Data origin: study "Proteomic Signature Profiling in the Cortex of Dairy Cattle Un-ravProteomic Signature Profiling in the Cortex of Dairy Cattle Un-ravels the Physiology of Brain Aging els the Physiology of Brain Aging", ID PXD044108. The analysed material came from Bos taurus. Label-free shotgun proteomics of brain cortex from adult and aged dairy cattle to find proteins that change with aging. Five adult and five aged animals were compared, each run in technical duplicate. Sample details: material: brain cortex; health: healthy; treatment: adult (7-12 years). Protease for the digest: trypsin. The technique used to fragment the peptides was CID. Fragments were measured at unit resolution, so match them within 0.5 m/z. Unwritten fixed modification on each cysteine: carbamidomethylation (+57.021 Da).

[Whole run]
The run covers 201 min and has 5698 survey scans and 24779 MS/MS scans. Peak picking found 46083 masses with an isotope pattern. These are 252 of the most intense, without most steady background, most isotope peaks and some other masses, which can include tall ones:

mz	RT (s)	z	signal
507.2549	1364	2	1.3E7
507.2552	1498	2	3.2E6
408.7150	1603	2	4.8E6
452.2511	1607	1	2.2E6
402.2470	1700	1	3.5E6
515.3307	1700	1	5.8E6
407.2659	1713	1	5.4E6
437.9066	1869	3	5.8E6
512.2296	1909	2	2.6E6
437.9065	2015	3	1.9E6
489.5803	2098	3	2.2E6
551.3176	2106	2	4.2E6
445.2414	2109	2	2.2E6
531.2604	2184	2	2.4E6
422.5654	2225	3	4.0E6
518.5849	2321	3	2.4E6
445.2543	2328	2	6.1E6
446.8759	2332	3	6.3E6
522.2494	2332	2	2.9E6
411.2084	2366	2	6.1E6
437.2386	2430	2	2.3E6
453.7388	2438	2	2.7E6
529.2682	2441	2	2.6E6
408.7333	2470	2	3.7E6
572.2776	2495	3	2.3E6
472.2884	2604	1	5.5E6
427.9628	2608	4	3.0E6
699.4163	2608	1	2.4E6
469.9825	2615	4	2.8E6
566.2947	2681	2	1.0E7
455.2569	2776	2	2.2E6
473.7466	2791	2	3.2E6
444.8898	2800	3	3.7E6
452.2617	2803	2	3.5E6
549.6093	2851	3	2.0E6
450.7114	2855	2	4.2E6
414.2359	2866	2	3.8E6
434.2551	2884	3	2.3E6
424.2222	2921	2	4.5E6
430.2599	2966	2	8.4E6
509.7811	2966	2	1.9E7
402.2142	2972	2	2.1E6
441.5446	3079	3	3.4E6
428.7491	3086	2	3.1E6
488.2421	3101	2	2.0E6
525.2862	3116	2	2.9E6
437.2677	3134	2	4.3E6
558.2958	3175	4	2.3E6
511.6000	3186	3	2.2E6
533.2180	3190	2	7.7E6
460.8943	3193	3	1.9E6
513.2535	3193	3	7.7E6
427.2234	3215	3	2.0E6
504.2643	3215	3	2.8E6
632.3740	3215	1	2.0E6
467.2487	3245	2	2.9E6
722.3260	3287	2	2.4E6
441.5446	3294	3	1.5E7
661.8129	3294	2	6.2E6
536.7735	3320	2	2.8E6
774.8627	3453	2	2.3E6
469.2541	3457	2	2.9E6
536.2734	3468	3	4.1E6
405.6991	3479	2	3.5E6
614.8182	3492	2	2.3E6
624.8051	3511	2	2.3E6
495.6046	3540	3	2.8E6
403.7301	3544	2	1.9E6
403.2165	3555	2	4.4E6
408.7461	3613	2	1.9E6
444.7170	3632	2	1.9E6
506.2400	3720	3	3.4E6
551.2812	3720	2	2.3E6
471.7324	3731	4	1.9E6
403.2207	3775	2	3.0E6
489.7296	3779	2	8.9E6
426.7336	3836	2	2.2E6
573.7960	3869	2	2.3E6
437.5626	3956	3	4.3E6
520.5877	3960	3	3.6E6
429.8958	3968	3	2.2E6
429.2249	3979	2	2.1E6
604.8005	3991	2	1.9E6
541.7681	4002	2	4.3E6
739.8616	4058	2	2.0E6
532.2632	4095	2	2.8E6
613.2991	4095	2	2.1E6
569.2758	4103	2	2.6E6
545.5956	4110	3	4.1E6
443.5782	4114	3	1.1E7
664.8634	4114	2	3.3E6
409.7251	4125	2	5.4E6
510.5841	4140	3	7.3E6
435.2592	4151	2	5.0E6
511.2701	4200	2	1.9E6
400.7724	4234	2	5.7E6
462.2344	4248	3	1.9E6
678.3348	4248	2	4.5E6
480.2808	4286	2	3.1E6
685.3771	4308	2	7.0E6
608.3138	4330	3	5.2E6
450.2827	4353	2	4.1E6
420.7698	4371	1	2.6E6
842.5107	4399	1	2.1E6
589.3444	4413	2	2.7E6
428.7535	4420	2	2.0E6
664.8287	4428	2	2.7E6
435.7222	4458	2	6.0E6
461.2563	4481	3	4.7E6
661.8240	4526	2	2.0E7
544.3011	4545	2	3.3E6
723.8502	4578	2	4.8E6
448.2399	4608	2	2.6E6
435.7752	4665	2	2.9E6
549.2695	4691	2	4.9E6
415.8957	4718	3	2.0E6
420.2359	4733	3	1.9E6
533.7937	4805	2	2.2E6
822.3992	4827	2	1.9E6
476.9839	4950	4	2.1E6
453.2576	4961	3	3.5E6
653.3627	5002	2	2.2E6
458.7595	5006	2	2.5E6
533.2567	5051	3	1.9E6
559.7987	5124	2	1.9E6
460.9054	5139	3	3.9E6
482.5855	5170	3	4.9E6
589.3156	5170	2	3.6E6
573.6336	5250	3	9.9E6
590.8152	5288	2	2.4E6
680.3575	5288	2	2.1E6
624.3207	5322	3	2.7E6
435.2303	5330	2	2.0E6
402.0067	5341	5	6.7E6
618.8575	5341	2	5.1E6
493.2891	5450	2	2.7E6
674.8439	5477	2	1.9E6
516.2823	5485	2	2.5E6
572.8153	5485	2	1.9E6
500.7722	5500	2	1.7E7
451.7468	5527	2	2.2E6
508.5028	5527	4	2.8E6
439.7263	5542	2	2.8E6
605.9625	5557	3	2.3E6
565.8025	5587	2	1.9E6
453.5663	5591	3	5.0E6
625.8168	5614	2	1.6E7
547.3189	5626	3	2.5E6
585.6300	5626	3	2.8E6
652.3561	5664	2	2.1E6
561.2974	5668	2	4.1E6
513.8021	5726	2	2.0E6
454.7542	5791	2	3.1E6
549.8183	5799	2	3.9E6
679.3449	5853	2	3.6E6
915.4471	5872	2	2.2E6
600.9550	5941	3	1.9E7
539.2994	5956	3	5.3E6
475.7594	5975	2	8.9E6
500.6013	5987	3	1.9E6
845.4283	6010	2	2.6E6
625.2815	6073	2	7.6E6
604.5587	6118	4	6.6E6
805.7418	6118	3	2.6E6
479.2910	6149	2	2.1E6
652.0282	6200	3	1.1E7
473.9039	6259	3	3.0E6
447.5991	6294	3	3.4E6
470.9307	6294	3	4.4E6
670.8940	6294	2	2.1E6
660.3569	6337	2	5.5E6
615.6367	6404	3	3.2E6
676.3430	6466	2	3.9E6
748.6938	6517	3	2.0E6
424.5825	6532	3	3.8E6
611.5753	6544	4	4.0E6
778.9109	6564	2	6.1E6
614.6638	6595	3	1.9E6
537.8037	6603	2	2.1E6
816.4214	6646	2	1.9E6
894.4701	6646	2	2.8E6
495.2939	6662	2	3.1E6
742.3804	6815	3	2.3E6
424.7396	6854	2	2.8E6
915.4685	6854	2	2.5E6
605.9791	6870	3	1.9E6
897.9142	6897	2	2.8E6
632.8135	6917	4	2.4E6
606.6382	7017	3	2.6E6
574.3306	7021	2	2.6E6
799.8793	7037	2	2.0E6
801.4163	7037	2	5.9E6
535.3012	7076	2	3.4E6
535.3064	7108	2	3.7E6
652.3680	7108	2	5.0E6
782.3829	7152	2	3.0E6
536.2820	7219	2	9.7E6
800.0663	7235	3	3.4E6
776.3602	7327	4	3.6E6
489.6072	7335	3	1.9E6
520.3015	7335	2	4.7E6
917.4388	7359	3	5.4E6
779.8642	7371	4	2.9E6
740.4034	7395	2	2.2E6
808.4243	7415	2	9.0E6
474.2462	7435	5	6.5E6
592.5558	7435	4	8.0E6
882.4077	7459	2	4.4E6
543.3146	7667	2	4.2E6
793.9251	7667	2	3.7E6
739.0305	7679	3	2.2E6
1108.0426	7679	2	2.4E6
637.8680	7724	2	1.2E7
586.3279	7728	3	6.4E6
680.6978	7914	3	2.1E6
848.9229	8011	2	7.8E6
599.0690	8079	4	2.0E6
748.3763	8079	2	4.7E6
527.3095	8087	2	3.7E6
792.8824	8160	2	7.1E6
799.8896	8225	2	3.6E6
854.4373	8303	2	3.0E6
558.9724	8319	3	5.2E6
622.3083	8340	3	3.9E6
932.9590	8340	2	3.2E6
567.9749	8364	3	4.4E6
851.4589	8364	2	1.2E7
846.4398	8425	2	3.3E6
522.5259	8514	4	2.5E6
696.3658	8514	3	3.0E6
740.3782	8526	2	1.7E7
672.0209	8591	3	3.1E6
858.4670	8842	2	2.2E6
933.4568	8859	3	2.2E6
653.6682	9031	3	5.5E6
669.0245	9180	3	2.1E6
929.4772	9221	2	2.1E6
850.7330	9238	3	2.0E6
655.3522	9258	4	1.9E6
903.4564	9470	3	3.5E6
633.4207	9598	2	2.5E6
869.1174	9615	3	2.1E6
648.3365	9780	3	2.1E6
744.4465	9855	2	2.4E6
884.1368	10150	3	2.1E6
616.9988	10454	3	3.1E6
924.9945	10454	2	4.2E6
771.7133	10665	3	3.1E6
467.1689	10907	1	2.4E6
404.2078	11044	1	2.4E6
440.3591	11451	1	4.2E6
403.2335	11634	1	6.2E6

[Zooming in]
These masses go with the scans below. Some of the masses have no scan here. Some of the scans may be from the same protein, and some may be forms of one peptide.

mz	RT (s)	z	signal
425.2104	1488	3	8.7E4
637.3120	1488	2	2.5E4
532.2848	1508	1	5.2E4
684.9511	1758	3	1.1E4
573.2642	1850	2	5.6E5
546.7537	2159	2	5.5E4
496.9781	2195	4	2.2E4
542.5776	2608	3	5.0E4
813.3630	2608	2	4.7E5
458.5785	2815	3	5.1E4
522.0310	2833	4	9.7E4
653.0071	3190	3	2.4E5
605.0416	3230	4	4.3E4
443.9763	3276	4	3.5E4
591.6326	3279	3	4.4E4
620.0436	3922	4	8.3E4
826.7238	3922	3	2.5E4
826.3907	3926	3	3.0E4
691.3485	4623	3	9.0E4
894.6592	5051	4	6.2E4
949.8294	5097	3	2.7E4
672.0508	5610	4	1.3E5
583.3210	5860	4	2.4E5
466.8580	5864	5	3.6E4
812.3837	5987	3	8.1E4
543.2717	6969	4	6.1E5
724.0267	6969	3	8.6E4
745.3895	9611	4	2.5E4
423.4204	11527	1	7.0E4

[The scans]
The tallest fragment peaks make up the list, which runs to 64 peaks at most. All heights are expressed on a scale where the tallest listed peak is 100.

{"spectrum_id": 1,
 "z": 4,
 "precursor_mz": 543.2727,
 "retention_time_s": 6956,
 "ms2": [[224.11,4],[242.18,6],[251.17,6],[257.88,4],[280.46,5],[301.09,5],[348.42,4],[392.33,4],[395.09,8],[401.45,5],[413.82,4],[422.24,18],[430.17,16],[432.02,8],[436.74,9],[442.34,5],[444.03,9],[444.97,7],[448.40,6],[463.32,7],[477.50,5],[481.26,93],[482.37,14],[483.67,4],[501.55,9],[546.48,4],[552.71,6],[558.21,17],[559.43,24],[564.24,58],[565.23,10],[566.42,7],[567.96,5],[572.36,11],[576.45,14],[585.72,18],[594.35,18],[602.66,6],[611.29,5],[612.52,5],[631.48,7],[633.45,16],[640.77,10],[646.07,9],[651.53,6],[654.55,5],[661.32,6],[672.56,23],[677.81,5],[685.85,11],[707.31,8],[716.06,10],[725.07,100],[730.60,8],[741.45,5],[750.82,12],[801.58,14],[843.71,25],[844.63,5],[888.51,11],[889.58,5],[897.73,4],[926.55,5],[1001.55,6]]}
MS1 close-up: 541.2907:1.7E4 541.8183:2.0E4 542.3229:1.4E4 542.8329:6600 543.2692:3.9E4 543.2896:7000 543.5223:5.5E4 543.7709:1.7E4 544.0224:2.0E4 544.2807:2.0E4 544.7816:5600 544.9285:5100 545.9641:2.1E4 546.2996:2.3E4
Sequence: HLDDLKGTFAALSELHCDK
Est. probability: 0.99
Other possibilities: -
Annotation:
* 251.17 = b2+
* 422.24 = y3+
* 463.32 = b4-H2O+
* 481.26 = b4+
* 482.37 = b4+ isotope
* 501.55 = y8++
* 559.43 = y4+
* 564.24 = y15+++
* 572.36 = y10++
* 576.45 = b11-H2O++ or b5-H2O+
* 585.72 = b11++
* 594.35 = b5+
* 640.77 = y17+++
* 646.07 = y11++
* 685.85 = b13++
* 716.06 = y13-H2O++
* 725.07 = y13++
* 801.58 = y6+
* 888.51 = y7+
* 889.58 = y7+ isotope
* 1001.55 = y8+

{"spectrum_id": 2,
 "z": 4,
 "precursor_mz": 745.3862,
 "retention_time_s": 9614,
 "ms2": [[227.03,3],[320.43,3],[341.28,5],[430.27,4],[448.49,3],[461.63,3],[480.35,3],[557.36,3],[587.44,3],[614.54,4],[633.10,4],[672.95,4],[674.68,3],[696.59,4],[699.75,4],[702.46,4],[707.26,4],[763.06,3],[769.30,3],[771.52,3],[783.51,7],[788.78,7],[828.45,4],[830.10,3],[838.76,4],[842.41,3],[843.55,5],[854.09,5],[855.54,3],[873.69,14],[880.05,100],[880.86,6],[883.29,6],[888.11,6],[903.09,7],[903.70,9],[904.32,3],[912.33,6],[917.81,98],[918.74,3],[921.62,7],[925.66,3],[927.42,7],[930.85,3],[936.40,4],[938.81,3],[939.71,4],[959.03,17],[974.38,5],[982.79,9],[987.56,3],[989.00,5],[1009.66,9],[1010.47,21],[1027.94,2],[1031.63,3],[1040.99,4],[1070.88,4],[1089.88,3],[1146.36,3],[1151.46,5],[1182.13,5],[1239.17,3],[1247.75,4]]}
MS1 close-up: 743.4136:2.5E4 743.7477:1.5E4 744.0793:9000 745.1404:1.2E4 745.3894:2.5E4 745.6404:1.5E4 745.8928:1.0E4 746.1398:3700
Sequence: NIIPFDQMTIEDLN(+0.98)EVFPETKLDKK
Est. probability: 0.45
Other possibilities: NIIPFDQMTIEDLNEVFPETKLDKK at M+1, probability 0.30
Annotation, assuming the first:
* 341.28 = b3+
* 828.45 = b7+
* 843.55 = y7-H2O+
* 880.05 = y22+++
* 903.70 = y15++
* 917.81 = y23+++
* 1010.47 = y17++

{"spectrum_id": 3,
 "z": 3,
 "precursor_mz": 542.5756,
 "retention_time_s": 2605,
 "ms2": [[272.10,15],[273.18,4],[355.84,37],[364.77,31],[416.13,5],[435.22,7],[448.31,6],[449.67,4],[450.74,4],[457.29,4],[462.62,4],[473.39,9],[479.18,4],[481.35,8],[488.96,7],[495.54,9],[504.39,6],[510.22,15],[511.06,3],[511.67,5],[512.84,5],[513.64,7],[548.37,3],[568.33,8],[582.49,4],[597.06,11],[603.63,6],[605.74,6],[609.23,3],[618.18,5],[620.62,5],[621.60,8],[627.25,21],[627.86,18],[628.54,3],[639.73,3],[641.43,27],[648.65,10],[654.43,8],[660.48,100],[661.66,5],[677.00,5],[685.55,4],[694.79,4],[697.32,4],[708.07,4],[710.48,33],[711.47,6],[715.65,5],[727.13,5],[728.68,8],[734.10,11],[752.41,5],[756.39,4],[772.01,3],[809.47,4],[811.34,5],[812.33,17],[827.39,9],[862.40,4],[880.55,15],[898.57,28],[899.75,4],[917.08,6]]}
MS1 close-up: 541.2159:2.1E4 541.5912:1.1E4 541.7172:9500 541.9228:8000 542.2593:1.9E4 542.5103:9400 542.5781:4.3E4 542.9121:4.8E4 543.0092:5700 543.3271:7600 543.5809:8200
Sequence: GPGDGAEEGGAPTGGPGSR
Est. probability: 0.90
Other possibilities: -
Annotation:
* 364.77 = y8++
* 473.39 = y5+
* 568.33 = b14-H2O++
* 597.06 = b15-H2O++
* 641.43 = y15-H2O++
* 708.07 = y16++
* 710.48 = y8-H2O+
* 728.68 = y8+
* 827.39 = b10+
* 880.55 = b11-H2O+
* 898.57 = b11+
* 899.75 = b11+ isotope

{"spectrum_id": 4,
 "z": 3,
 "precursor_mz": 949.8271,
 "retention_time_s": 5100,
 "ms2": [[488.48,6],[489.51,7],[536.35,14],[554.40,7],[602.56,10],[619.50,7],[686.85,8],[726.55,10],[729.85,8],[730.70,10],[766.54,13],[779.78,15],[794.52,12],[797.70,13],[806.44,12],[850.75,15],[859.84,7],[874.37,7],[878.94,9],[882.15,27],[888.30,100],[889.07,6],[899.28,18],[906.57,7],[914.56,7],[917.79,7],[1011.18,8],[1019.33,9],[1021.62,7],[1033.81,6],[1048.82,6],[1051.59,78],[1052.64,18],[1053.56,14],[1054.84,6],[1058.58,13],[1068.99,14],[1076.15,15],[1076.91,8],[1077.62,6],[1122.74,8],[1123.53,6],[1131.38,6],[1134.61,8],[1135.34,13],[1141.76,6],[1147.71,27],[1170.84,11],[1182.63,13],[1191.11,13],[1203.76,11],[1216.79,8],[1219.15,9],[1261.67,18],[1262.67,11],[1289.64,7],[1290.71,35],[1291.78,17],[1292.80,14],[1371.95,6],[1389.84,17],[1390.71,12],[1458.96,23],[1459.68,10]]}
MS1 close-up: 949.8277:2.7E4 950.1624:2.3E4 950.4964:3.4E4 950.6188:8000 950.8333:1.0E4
Sequence: ADPALLNN(+0.98)HSNLKPAPAAPSTPDAAPAPK
Est. probability: 0.45
Other possibilities: ADPALLN(+0.98)NHSNLKPAPAAPSTPDAAPAPK, probability 0.25; ADPALLNNHSN(+0.98)LKPAPAAPSTPDAAPAPK, probability 0.15
Annotation, assuming the first:
* 536.35 = y6-H2O+
* 554.40 = y6+
* 729.85 = y16++
* 766.54 = y8+
* 779.78 = b15++
* 850.75 = y18++
* 888.30 = y27+++
* 899.28 = b18++
* 1051.59 = y11+
* 1052.64 = y11+ isotope
* 1122.74 = y12+
* 1147.71 = b23++
* 1191.11 = y24++
* 1261.67 = b12+
* 1262.67 = b12+ isotope
* 1290.71 = y14+
* 1291.78 = y14+ isotope
* 1389.84 = b13+
* 1390.71 = b13+ isotope
* 1458.96 = y16+

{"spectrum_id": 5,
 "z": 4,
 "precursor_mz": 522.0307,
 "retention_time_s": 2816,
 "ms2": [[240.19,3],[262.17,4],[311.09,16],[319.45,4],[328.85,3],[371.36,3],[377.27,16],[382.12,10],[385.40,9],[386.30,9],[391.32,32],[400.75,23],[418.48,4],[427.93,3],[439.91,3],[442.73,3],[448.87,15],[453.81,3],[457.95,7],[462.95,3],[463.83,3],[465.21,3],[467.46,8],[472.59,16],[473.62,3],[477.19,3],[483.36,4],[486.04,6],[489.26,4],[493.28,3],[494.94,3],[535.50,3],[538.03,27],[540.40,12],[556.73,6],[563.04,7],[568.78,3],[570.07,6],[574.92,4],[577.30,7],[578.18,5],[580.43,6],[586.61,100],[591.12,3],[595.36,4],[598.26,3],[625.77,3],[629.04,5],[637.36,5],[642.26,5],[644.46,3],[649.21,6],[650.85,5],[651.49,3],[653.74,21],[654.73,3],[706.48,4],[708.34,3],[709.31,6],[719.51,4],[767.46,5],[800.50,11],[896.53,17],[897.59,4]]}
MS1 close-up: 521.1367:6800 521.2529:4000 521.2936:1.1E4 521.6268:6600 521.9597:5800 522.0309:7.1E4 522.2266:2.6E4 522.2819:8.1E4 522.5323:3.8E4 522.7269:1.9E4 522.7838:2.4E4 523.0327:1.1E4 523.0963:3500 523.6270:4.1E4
Sequence: EAQAEKQEPPAAPTPPPAKK
Est. probability: 0.99
Other possibilities: -
Annotation:
* 311.09 = b3-H2O+
* 382.12 = b4-H2O+
* 391.32 = y12+++
* 448.87 = b8-H2O++
* 538.03 = y11++
* 540.40 = y5+
* 586.61 = y12++ or y17+++
* 637.36 = y6+
* 896.53 = b8-H2O+
* 897.59 = b8-H2O+ isotope

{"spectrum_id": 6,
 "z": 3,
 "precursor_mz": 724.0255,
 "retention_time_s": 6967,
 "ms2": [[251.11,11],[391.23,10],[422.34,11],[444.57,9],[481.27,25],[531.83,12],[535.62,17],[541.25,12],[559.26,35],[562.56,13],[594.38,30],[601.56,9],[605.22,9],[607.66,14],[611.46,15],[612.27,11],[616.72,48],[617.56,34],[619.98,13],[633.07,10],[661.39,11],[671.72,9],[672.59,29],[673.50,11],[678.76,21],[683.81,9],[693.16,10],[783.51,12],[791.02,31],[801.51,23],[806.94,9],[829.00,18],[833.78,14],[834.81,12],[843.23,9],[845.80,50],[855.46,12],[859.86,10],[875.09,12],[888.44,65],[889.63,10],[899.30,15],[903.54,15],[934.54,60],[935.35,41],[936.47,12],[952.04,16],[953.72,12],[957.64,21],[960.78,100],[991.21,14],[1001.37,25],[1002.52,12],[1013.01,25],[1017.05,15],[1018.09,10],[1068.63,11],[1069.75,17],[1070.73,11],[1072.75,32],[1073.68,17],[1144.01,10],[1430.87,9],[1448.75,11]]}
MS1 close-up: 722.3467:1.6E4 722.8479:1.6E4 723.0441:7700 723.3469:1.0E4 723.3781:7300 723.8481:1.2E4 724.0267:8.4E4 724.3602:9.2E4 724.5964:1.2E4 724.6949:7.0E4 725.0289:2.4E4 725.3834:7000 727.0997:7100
Same neutral mass as scan 1, at another charge and at about the same time. The peaks in common include that scan's b2+, b4+, b5+, y3+, y4+, y6+, y7+ and y8+.
Sequence: HLDDLKGTFAALSELHCDK
Est. probability: 0.99
Other possibilities: -
Annotation:
* 251.11 = b2+
* 422.34 = y3+
* 481.27 = b4+
* 559.26 = y4+
* 594.38 = b5+
* 633.07 = b12-H2O++
* 672.59 = y5+ or y18-H2O+++
* 783.51 = y6-H2O+
* 801.51 = y6+
* 845.80 = y15++
* 875.09 = b16++
* 888.44 = y7+
* 889.63 = y7+ isotope
* 960.78 = y17++
* 1001.37 = y8+
* 1002.52 = y8+ isotope
* 1017.05 = y18++
* 1072.75 = y9+
* 1073.68 = y9+ isotope
* 1448.75 = y13+

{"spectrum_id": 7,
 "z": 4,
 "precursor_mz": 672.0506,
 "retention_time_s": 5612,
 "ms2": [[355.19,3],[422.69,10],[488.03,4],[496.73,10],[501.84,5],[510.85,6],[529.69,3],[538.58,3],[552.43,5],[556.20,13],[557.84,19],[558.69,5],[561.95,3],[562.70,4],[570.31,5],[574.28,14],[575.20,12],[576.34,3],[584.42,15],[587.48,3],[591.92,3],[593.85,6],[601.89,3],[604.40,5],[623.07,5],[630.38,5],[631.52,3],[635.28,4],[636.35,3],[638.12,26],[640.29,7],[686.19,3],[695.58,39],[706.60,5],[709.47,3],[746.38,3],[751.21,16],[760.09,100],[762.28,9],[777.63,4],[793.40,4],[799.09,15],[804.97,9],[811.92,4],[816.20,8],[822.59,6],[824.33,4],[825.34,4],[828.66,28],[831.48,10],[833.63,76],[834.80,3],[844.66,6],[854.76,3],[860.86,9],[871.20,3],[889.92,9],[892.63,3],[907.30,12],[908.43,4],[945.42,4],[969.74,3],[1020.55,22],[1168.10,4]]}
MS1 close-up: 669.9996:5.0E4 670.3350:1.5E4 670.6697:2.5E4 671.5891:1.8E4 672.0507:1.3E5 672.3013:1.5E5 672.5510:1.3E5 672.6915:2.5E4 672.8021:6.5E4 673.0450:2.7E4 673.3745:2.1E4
Sequence: DSAQKDDM(+15.99)IFEDCGNVPSELKDR
Est. probability: 0.99
Other possibilities: -
Annotation:
* 422.69 = y7++
* 556.20 = y14+++
* 557.84 = y10++
* 584.42 = b10++
* 638.12 = y11++
* 695.58 = y12++
* 760.09 = y13++ or b7+
* 762.28 = y19+++
* 804.97 = y20+++
* 828.66 = y21+++
* 833.63 = y14++
* 889.92 = y15++
* 907.30 = b8+
* 908.43 = b8+ isotope
* 1020.55 = b9+

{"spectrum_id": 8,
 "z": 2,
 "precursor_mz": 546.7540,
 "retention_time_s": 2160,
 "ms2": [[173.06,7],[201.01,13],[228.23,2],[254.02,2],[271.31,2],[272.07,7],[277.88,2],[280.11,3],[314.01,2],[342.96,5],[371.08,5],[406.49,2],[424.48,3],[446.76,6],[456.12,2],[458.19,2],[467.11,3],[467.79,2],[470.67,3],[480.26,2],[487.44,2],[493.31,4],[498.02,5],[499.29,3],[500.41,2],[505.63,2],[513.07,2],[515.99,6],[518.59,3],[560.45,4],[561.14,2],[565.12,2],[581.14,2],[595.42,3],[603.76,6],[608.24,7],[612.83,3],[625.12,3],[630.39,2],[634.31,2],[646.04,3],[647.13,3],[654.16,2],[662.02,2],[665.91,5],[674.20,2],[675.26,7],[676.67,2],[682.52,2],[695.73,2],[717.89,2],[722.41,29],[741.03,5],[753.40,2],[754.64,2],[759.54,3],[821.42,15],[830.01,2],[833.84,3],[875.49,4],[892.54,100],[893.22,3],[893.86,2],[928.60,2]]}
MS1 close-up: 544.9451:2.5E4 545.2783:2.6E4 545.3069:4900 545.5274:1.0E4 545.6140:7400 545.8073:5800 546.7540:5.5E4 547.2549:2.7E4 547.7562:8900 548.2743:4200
Sequence: TVAVNDCDAK
Est. probability: 0.99
Other possibilities: -
Annotation:
* 173.06 = a2+
* 201.01 = b2+
* 493.31 = y4+
* 608.24 = y5+
* 722.41 = y6+
* 821.42 = y7+
* 892.54 = y8+

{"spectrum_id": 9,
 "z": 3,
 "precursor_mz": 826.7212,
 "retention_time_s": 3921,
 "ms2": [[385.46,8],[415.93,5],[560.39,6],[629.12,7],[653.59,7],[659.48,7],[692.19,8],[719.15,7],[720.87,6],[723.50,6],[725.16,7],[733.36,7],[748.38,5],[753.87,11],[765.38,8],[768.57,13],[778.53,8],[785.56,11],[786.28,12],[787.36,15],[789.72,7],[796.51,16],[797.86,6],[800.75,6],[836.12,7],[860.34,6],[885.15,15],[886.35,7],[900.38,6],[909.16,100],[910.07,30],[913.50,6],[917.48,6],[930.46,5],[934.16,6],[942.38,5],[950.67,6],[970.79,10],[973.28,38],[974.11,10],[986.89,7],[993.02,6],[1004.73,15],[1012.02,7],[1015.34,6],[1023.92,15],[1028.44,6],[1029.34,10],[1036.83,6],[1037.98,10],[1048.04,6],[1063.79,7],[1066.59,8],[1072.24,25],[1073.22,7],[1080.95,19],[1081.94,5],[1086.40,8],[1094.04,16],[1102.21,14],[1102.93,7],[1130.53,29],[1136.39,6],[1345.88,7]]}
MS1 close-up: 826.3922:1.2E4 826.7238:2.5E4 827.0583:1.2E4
Sequence: SMVNTKPEQ(+0.98)AEEESEEVREQK
Est. probability: 0.45
Other possibilities: SMVNTKPEQAEEESEEVREQK at M+1, probability 0.20; SMVN(+0.98)TKPEQAEEESEEVREQK, probability 0.15
Annotation, assuming the first:
* 560.39 = y4+
* 659.48 = y5+
* 787.36 = y13-H2O++
* 796.51 = y13++
* 909.16 = y15++
* 917.48 = y7+
* 973.28 = y16++
* 1004.73 = y8+
* 1023.92 = y17++
* 1029.34 = b18-H2O++ or b18-NH3++
* 1037.98 = b18++
* 1072.24 = y18-H2O++
* 1080.95 = y18++
* 1130.53 = y19++

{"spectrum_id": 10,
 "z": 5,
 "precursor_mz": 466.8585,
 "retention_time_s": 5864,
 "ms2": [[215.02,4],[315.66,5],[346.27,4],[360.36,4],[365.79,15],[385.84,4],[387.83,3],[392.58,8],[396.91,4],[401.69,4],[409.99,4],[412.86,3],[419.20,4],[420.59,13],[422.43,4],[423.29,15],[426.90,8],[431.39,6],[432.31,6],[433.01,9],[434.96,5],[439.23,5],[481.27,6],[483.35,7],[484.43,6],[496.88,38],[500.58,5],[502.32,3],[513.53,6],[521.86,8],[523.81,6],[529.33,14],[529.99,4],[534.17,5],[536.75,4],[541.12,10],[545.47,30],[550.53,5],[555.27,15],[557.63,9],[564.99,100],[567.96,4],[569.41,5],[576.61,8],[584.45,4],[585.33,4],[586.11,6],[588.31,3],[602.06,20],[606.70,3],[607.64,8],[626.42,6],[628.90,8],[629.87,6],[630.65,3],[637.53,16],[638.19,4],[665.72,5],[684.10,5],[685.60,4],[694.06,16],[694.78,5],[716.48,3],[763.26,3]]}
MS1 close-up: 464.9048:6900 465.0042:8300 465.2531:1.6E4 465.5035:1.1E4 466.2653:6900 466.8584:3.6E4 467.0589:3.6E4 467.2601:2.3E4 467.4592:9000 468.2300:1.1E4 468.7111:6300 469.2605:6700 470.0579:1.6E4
Sequence: KLDAGHELQPLAIVDQRPSSR
Est. probability: 0.99
Other possibilities: -
Annotation:
* 365.79 = y6++
* 423.29 = y7++
* 433.01 = b8++
* 496.88 = b9++
* 529.33 = y9++
* 545.47 = b10++
* 564.99 = y10++
* 602.06 = b11++
* 637.53 = b12++
* 694.06 = b13++

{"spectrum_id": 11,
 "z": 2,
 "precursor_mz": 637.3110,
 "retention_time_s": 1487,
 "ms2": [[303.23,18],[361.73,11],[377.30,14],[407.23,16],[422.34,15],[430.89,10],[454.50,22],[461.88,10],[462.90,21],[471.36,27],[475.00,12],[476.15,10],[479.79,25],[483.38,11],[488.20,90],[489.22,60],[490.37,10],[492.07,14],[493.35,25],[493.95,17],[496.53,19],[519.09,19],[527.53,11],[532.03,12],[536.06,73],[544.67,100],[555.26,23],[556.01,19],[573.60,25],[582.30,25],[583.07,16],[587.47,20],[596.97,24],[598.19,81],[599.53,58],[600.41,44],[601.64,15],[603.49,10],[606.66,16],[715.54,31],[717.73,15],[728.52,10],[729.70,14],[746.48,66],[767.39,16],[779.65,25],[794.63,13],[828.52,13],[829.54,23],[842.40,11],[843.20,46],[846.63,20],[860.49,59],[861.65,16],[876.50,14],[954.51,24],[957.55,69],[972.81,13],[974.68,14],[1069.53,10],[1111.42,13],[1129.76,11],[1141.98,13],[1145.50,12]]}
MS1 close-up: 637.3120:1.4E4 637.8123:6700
Sequence: GELNNEQGERK
Est. probability: 0.99
Other possibilities: -
Annotation:
* 303.23 = y2+
* 430.89 = y7++
* 471.36 = y4-H2O+
* 488.20 = y8++
* 544.67 = y9++
* 746.48 = y6+
* 767.39 = b7-H2O+
* 842.40 = b8+
* 860.49 = y7+
* 861.65 = y7+ isotope
* 954.51 = b9-NH3+
* 974.68 = y8+

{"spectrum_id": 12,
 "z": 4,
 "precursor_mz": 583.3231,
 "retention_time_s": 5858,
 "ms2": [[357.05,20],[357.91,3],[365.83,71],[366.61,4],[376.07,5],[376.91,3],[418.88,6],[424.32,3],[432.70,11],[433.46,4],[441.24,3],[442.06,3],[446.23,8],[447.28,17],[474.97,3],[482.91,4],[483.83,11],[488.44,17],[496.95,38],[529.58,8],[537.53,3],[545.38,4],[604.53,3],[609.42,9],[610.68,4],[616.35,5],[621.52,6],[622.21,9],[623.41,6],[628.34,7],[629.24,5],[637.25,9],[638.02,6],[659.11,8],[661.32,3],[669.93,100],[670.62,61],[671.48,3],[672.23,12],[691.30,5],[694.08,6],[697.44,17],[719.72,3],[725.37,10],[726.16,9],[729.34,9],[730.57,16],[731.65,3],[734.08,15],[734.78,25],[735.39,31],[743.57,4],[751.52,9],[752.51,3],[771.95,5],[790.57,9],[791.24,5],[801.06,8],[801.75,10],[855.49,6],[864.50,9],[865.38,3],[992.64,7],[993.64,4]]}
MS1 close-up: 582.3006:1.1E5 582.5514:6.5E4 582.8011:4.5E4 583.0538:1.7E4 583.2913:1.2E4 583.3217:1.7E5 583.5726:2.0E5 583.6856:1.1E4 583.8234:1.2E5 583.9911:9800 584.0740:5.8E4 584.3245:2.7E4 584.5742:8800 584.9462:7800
The same neutral mass as scan 10, in a different charge state and at about the same time. Recurring here: scan 10's b8++, b9++, b10++, b12++, b13++ and y6++.
Sequence: KLDAGHELQPLAIVDQRPSSR
Est. probability: 0.99
Other possibilities: -
Annotation:
* 357.05 = b3+
* 357.91 = b3+ isotope
* 365.83 = y6++
* 432.70 = b8++
* 446.23 = y4+
* 447.28 = y12+++
* 496.95 = b9++
* 545.38 = b10++
* 621.52 = y11++
* 622.21 = b6+
* 637.25 = b12++
* 669.93 = y12++
* 694.08 = b13++
* 697.44 = y19+++
* 730.57 = y6+
* 731.65 = y6+ isotope
* 734.08 = y13++
* 743.57 = b14++
* 751.52 = b7+
* 752.51 = b7+ isotope
* 790.57 = y14++
* 801.06 = b15++
* 864.50 = b8+
* 865.38 = b8+ isotope
* 992.64 = b9+
* 993.64 = b9+ isotope

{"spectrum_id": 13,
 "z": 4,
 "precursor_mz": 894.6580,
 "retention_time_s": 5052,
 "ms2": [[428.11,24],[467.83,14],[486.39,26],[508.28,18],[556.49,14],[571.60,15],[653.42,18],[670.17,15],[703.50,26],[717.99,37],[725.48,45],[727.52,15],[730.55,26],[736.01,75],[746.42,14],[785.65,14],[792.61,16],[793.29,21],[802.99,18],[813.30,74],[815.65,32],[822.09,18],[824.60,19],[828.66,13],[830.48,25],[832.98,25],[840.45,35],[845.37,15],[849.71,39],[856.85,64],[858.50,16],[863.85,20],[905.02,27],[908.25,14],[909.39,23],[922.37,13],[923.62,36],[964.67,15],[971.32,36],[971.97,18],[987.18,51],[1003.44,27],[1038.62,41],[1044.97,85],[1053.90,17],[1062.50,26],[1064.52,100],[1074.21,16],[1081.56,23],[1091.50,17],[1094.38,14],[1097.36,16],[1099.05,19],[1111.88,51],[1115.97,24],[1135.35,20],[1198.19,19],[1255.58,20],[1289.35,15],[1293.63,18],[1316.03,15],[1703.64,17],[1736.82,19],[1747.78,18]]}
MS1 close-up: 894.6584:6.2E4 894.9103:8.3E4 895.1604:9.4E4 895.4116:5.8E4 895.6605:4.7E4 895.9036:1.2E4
Sequence: (+42.01)-AEPSAATQSPSVSSSSSGAESSAPGGGSGSPGACPALGTK
Est. probability: 0.60
Other possibilities: -
Annotation:
* 486.39 = y10++
* 670.17 = b7+
* 736.01 = y17++
* 746.42 = y7+
* 858.50 = y20++
* 971.32 = y10+
* 987.18 = y23++
* 1053.90 = b23++
* 1074.21 = y25++
* 1255.58 = b13+

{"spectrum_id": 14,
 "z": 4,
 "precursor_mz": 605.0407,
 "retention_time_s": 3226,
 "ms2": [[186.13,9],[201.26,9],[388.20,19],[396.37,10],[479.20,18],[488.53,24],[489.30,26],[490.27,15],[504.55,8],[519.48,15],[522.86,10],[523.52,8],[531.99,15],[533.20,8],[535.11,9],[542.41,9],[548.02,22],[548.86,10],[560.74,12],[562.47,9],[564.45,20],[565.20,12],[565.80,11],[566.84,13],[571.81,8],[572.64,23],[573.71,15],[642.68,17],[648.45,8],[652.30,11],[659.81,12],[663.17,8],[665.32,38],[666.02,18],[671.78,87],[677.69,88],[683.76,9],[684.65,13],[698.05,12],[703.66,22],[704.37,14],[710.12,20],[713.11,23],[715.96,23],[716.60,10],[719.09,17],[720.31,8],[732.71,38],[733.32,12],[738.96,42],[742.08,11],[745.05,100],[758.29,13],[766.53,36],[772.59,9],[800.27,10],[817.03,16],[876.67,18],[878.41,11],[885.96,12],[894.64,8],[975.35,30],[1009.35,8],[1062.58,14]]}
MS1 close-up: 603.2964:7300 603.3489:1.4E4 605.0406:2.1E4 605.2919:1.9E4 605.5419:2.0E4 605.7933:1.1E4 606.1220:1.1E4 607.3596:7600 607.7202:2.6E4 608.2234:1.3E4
Sequence: GKSDPYHTTTGPLSPSKDCGSPK
Est. probability: 0.99
Other possibilities: -
Annotation:
* 186.13 = b2+
* 388.20 = y4+ or b4+
* 396.37 = y7++
* 548.02 = y5+
* 548.86 = y5+ isotope
* 663.17 = y6+
* 665.32 = y13++
* 677.69 = y19+++ or b19+++
* 715.96 = y14++ or y20+++
* 745.05 = y21+++
* 766.53 = y15++
* 817.03 = y16++
* 878.41 = y8+
* 975.35 = y9+
* 1062.58 = y10+

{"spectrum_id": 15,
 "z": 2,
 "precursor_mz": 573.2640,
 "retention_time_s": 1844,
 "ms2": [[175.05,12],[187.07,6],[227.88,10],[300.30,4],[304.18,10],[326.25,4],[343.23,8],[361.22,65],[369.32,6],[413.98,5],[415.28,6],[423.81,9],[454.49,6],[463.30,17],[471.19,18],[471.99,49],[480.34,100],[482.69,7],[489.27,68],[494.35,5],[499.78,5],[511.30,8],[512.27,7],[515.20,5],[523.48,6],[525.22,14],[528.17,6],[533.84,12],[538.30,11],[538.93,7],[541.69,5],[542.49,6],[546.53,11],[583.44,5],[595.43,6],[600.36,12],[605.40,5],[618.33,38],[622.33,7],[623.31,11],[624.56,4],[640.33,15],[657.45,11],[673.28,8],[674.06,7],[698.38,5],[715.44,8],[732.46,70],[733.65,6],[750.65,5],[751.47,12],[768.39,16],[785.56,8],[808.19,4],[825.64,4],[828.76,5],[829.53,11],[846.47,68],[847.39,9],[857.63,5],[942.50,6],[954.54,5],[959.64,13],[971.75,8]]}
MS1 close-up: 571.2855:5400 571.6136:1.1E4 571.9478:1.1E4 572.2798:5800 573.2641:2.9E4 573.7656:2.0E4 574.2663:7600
Compared with scan 11, the neutral mass is about 128.09 Da lighter. Shifted by that mass, divided by the ion's charge: scan 11's y2+ to 175.05 (y1+ here), y6+ to 618.33 (y5+ here), y7+ to 732.46 (y6+ here), y8+ to 846.47 (y7+ here), y8++ to 423.81 (y7++ here).
Sequence: GELNNEQGER
Est. probability: 0.99
Other possibilities: -
Annotation:
* 175.05 = y1+
* 187.07 = b2+
* 300.30 = b3+
* 304.18 = y2+
* 343.23 = y3-H2O+
* 361.22 = y3+
* 423.81 = y7++
* 471.19 = y4-H2O+ or y8-H2O++
* 480.34 = y8++
* 489.27 = y4+
* 511.30 = b5-NH3+
* 528.17 = b5+
* 600.36 = y5-H2O+
* 618.33 = y5+
* 640.33 = b6-NH3+
* 657.45 = b6+
* 732.46 = y6+
* 733.65 = y6+ isotope
* 768.39 = b7-NH3+
* 785.56 = b7+
* 846.47 = y7+
* 847.39 = y7+ isotope
* 942.50 = y8-NH3+
* 954.54 = b9-NH3+
* 959.64 = y8+

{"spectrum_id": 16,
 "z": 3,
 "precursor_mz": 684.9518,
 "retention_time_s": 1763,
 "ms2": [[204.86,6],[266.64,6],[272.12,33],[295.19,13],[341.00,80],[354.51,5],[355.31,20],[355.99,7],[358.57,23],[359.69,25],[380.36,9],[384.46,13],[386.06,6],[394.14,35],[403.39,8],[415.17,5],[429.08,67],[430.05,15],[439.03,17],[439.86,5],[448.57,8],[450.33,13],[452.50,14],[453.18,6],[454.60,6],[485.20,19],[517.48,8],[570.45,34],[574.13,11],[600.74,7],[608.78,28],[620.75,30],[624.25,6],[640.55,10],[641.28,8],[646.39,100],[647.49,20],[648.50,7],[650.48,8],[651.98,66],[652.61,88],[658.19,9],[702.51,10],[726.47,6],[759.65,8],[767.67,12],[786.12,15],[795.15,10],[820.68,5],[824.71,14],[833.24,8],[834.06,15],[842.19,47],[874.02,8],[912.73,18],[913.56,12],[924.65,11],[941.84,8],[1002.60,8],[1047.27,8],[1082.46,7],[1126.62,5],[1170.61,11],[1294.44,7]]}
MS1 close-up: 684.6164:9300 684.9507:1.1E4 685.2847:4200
Sequence: no reliable match

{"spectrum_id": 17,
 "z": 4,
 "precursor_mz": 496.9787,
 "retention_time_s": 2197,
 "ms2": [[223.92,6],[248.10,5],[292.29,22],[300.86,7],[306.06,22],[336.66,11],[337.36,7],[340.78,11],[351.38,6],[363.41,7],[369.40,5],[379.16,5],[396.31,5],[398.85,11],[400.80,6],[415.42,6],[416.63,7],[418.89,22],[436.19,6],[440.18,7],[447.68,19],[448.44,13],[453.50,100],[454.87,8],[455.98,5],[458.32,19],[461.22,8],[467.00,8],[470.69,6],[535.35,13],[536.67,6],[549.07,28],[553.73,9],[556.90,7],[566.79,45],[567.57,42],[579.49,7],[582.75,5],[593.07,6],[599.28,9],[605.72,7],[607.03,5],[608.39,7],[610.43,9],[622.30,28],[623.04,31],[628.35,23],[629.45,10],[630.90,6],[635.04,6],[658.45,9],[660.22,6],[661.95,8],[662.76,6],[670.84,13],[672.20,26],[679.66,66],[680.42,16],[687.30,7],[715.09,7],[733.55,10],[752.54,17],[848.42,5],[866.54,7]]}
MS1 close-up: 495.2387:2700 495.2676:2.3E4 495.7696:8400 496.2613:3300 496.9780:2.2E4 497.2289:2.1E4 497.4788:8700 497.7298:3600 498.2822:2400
Sequence: HKYQAPQGCSGVHECAR
Est. probability: 0.99
Other possibilities: -
Annotation:
* 336.66 = y5++
* 453.50 = y12+++
* 458.32 = y8++
* 535.35 = y4+
* 566.79 = y10++
* 579.49 = b10++
* 610.43 = b5-H2O+
* 628.35 = b5+
* 629.45 = b5+ isotope
* 630.90 = y11++
* 672.20 = y5+
* 679.66 = y12++

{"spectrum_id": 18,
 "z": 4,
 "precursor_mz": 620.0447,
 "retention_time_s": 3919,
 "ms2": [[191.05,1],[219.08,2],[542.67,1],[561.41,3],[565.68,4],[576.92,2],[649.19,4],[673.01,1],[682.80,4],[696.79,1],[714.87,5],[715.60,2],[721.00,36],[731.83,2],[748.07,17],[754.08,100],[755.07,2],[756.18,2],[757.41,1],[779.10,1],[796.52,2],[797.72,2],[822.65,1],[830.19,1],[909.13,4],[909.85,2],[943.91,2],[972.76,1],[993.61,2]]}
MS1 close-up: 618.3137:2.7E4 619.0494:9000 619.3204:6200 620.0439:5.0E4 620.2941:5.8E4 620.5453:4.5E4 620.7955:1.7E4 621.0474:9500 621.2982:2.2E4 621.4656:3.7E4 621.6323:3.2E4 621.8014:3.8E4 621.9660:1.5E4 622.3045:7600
Sequence: SMVNTKPEQAEEESEEVREQK
Est. probability: 0.99
Other possibilities: -
Annotation:
* 219.08 = b2+
* 649.19 = y16+++
* 682.80 = y17+++
* 721.00 = y18+++
* 748.07 = y19-H2O+++ or y19-NH3+++
* 754.08 = y19+++
* 797.72 = y20+++
* 909.13 = y15++

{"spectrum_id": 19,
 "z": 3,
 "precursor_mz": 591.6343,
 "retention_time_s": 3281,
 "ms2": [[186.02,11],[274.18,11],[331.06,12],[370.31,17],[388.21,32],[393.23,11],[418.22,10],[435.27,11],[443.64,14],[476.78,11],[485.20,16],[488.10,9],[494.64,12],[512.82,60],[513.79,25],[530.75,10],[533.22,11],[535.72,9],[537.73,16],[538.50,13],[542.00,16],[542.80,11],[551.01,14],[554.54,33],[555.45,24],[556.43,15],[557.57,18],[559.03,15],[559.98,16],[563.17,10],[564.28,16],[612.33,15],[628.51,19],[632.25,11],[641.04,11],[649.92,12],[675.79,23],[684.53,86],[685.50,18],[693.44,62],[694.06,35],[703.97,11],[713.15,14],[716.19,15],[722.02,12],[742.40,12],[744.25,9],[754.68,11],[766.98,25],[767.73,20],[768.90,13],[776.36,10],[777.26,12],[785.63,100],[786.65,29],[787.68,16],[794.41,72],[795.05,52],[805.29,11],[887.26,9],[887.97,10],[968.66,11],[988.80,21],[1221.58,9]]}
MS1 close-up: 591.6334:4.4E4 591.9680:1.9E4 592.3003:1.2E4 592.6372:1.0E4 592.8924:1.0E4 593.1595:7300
Sequence: GKSDPYHTTTGPLSPSK
Est. probability: 0.99
Other possibilities: -
Annotation:
* 388.21 = b4+
* 418.22 = y4+
* 494.64 = b9++
* 554.54 = y11-H2O++
* 628.51 = y6+
* 684.53 = y13-H2O++
* 693.44 = y13++
* 713.15 = b14-H2O++
* 722.02 = b14++
* 785.63 = b7+
* 794.41 = y15++
* 988.80 = y10+

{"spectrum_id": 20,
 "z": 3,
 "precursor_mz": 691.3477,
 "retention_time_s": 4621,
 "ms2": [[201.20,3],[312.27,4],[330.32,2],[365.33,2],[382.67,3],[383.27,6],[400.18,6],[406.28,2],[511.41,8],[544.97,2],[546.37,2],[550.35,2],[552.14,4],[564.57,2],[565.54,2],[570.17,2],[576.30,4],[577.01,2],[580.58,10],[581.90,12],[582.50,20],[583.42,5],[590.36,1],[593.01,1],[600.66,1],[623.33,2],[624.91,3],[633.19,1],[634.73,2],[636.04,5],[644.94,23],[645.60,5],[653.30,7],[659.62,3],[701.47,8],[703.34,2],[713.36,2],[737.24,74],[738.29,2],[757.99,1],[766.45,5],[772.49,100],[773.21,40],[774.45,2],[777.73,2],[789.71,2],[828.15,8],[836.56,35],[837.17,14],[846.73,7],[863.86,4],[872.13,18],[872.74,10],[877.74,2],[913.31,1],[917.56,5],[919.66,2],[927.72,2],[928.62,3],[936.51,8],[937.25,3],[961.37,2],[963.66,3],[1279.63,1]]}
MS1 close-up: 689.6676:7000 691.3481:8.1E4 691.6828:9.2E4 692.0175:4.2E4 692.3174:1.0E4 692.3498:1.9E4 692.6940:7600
Sequence: EAEAQAALEANSEGSLTRPK
Est. probability: 0.99
Other possibilities: -
Annotation:
* 312.27 = b3-H2O+
* 400.18 = y3+
* 544.97 = y10++
* 580.58 = y11++
* 581.90 = y17+++
* 624.91 = y18+++
* 644.94 = y12++
* 653.30 = b7-H2O+
* 737.24 = y14++
* 766.45 = b8-H2O+
* 772.49 = y15++
* 836.56 = y16++
* 837.17 = b17++
* 872.13 = y17++
* 936.51 = y18++

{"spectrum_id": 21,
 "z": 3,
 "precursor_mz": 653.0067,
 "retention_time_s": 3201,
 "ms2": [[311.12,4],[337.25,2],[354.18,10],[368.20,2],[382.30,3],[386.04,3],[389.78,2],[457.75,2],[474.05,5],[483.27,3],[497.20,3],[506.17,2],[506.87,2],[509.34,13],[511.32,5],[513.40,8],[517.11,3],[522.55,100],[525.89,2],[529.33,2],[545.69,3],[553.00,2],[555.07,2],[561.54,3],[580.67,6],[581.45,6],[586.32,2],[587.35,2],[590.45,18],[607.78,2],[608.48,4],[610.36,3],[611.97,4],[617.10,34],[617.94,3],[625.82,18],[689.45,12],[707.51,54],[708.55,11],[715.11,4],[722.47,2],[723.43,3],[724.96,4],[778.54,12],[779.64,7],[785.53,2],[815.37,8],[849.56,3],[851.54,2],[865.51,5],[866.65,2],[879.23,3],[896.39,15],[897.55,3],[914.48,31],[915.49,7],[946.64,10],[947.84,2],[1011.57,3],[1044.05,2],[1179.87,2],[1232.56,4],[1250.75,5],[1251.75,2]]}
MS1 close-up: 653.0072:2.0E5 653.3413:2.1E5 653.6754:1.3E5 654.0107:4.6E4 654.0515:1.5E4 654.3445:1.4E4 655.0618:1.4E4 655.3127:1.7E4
Sequence: EAQAEKQEPPAAPTPPPAK
Est. probability: 0.99
Other possibilities: -
Annotation:
* 354.18 = y7++
* 382.30 = b4-H2O+
* 389.78 = y8++
* 457.75 = b8++
* 474.05 = y10++
* 509.34 = y5+
* 511.32 = b5-H2O+
* 522.55 = y11++
* 529.33 = b5+
* 590.45 = b11++
* 617.10 = b12-H2O++
* 625.82 = b12++
* 689.45 = y7-H2O+
* 707.51 = y7+
* 708.55 = y7+ isotope
* 715.11 = y14++
* 724.96 = b14++
* 778.54 = y8+
* 785.53 = b7+
* 815.37 = y16++
* 849.56 = y9+
* 879.23 = y17++
* 914.48 = b8+
* 915.49 = b8+ isotope
* 946.64 = y10+
* 1011.57 = b9+
* 1250.75 = b12+
* 1251.75 = b12+ isotope

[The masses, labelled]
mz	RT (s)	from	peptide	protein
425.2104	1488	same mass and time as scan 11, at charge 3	GELNNEQGERK	ATP1B1
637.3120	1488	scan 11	GELNNEQGERK	ATP1B1
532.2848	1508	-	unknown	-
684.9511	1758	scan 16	unknown	-
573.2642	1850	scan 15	GELNNEQGER	ATP1B1
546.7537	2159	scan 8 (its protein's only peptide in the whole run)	TVAVNDCDAK	SLC6A11 (rests on one peptide)
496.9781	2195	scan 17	HKYQAPQGCSGVHECAR	PBXIP1
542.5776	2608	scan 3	GPGDGAEEGGAPTGGPGSR	CEND1
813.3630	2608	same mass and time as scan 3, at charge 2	GPGDGAEEGGAPTGGPGSR	CEND1
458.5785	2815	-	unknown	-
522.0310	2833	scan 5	EAQAEKQEPPAAPTPPPAKK	CEND1
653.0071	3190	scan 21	EAQAEKQEPPAAPTPPPAK	CEND1
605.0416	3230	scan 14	GKSDPYHTTTGPLSPSKDCGSPK	GJA1
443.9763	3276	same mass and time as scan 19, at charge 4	GKSDPYHTTTGPLSPSK	GJA1
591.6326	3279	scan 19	GKSDPYHTTTGPLSPSK	GJA1
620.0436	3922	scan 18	SMVNTKPEQAEEESEEVREQK	CDC37
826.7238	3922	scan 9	SMVNTKPEQ(+0.98)AEEESEEVREQK (only a guess)	CDC37, if the peptide is right
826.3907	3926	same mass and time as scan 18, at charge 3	SMVNTKPEQAEEESEEVREQK	CDC37
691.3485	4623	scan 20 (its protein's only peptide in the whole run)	EAEAQAALEANSEGSLTRPK	CPLX1 (rests on one peptide)
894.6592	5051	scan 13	(+42.01)-AEPSAATQSPSVSSSSSGAESSAPGGGSGSPGACPALGTK (uncertain)	RTN3, if the peptide is right
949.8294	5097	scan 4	ADPALLNN(+0.98)HSNLKPAPAAPSTPDAAPAPK (site uncertain)	CEND1
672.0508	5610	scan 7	DSAQKDDM(+15.99)IFEDCGNVPSELKDR	ATP1B1
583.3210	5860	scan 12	KLDAGHELQPLAIVDQRPSSR	GJA1
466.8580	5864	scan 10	KLDAGHELQPLAIVDQRPSSR	GJA1
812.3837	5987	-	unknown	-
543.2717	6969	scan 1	HLDDLKGTFAALSELHCDK	HBB (or a close relative)
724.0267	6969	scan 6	HLDDLKGTFAALSELHCDK	HBB (or a close relative)
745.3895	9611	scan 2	NIIPFDQMTIEDLN(+0.98)EVFPETKLDKK (only a guess)	ATP5PD, if the peptide is right
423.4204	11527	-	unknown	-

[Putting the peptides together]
- Scans 3, 4, 5 and 21: 4 peptides of Cell cycle exit and neuronal differentiation 1 (CEND1, Q08DC9). These scans cover residues 40-59 and 64-111 of its 146 residues.
- Scans 7, 11 and 15: 3 peptides of Sodium/potassium-transporting ATPase subunit beta (ATP1B1, G3MWR4). These scans cover residues 114-147 of its 303 residues.
- Scans 10, 12, 14 and 19: 3 peptides of Gap junction alpha-1 protein (GJA1, P18246). These scans cover residues 243-265 and 347-367 of its 383 residues.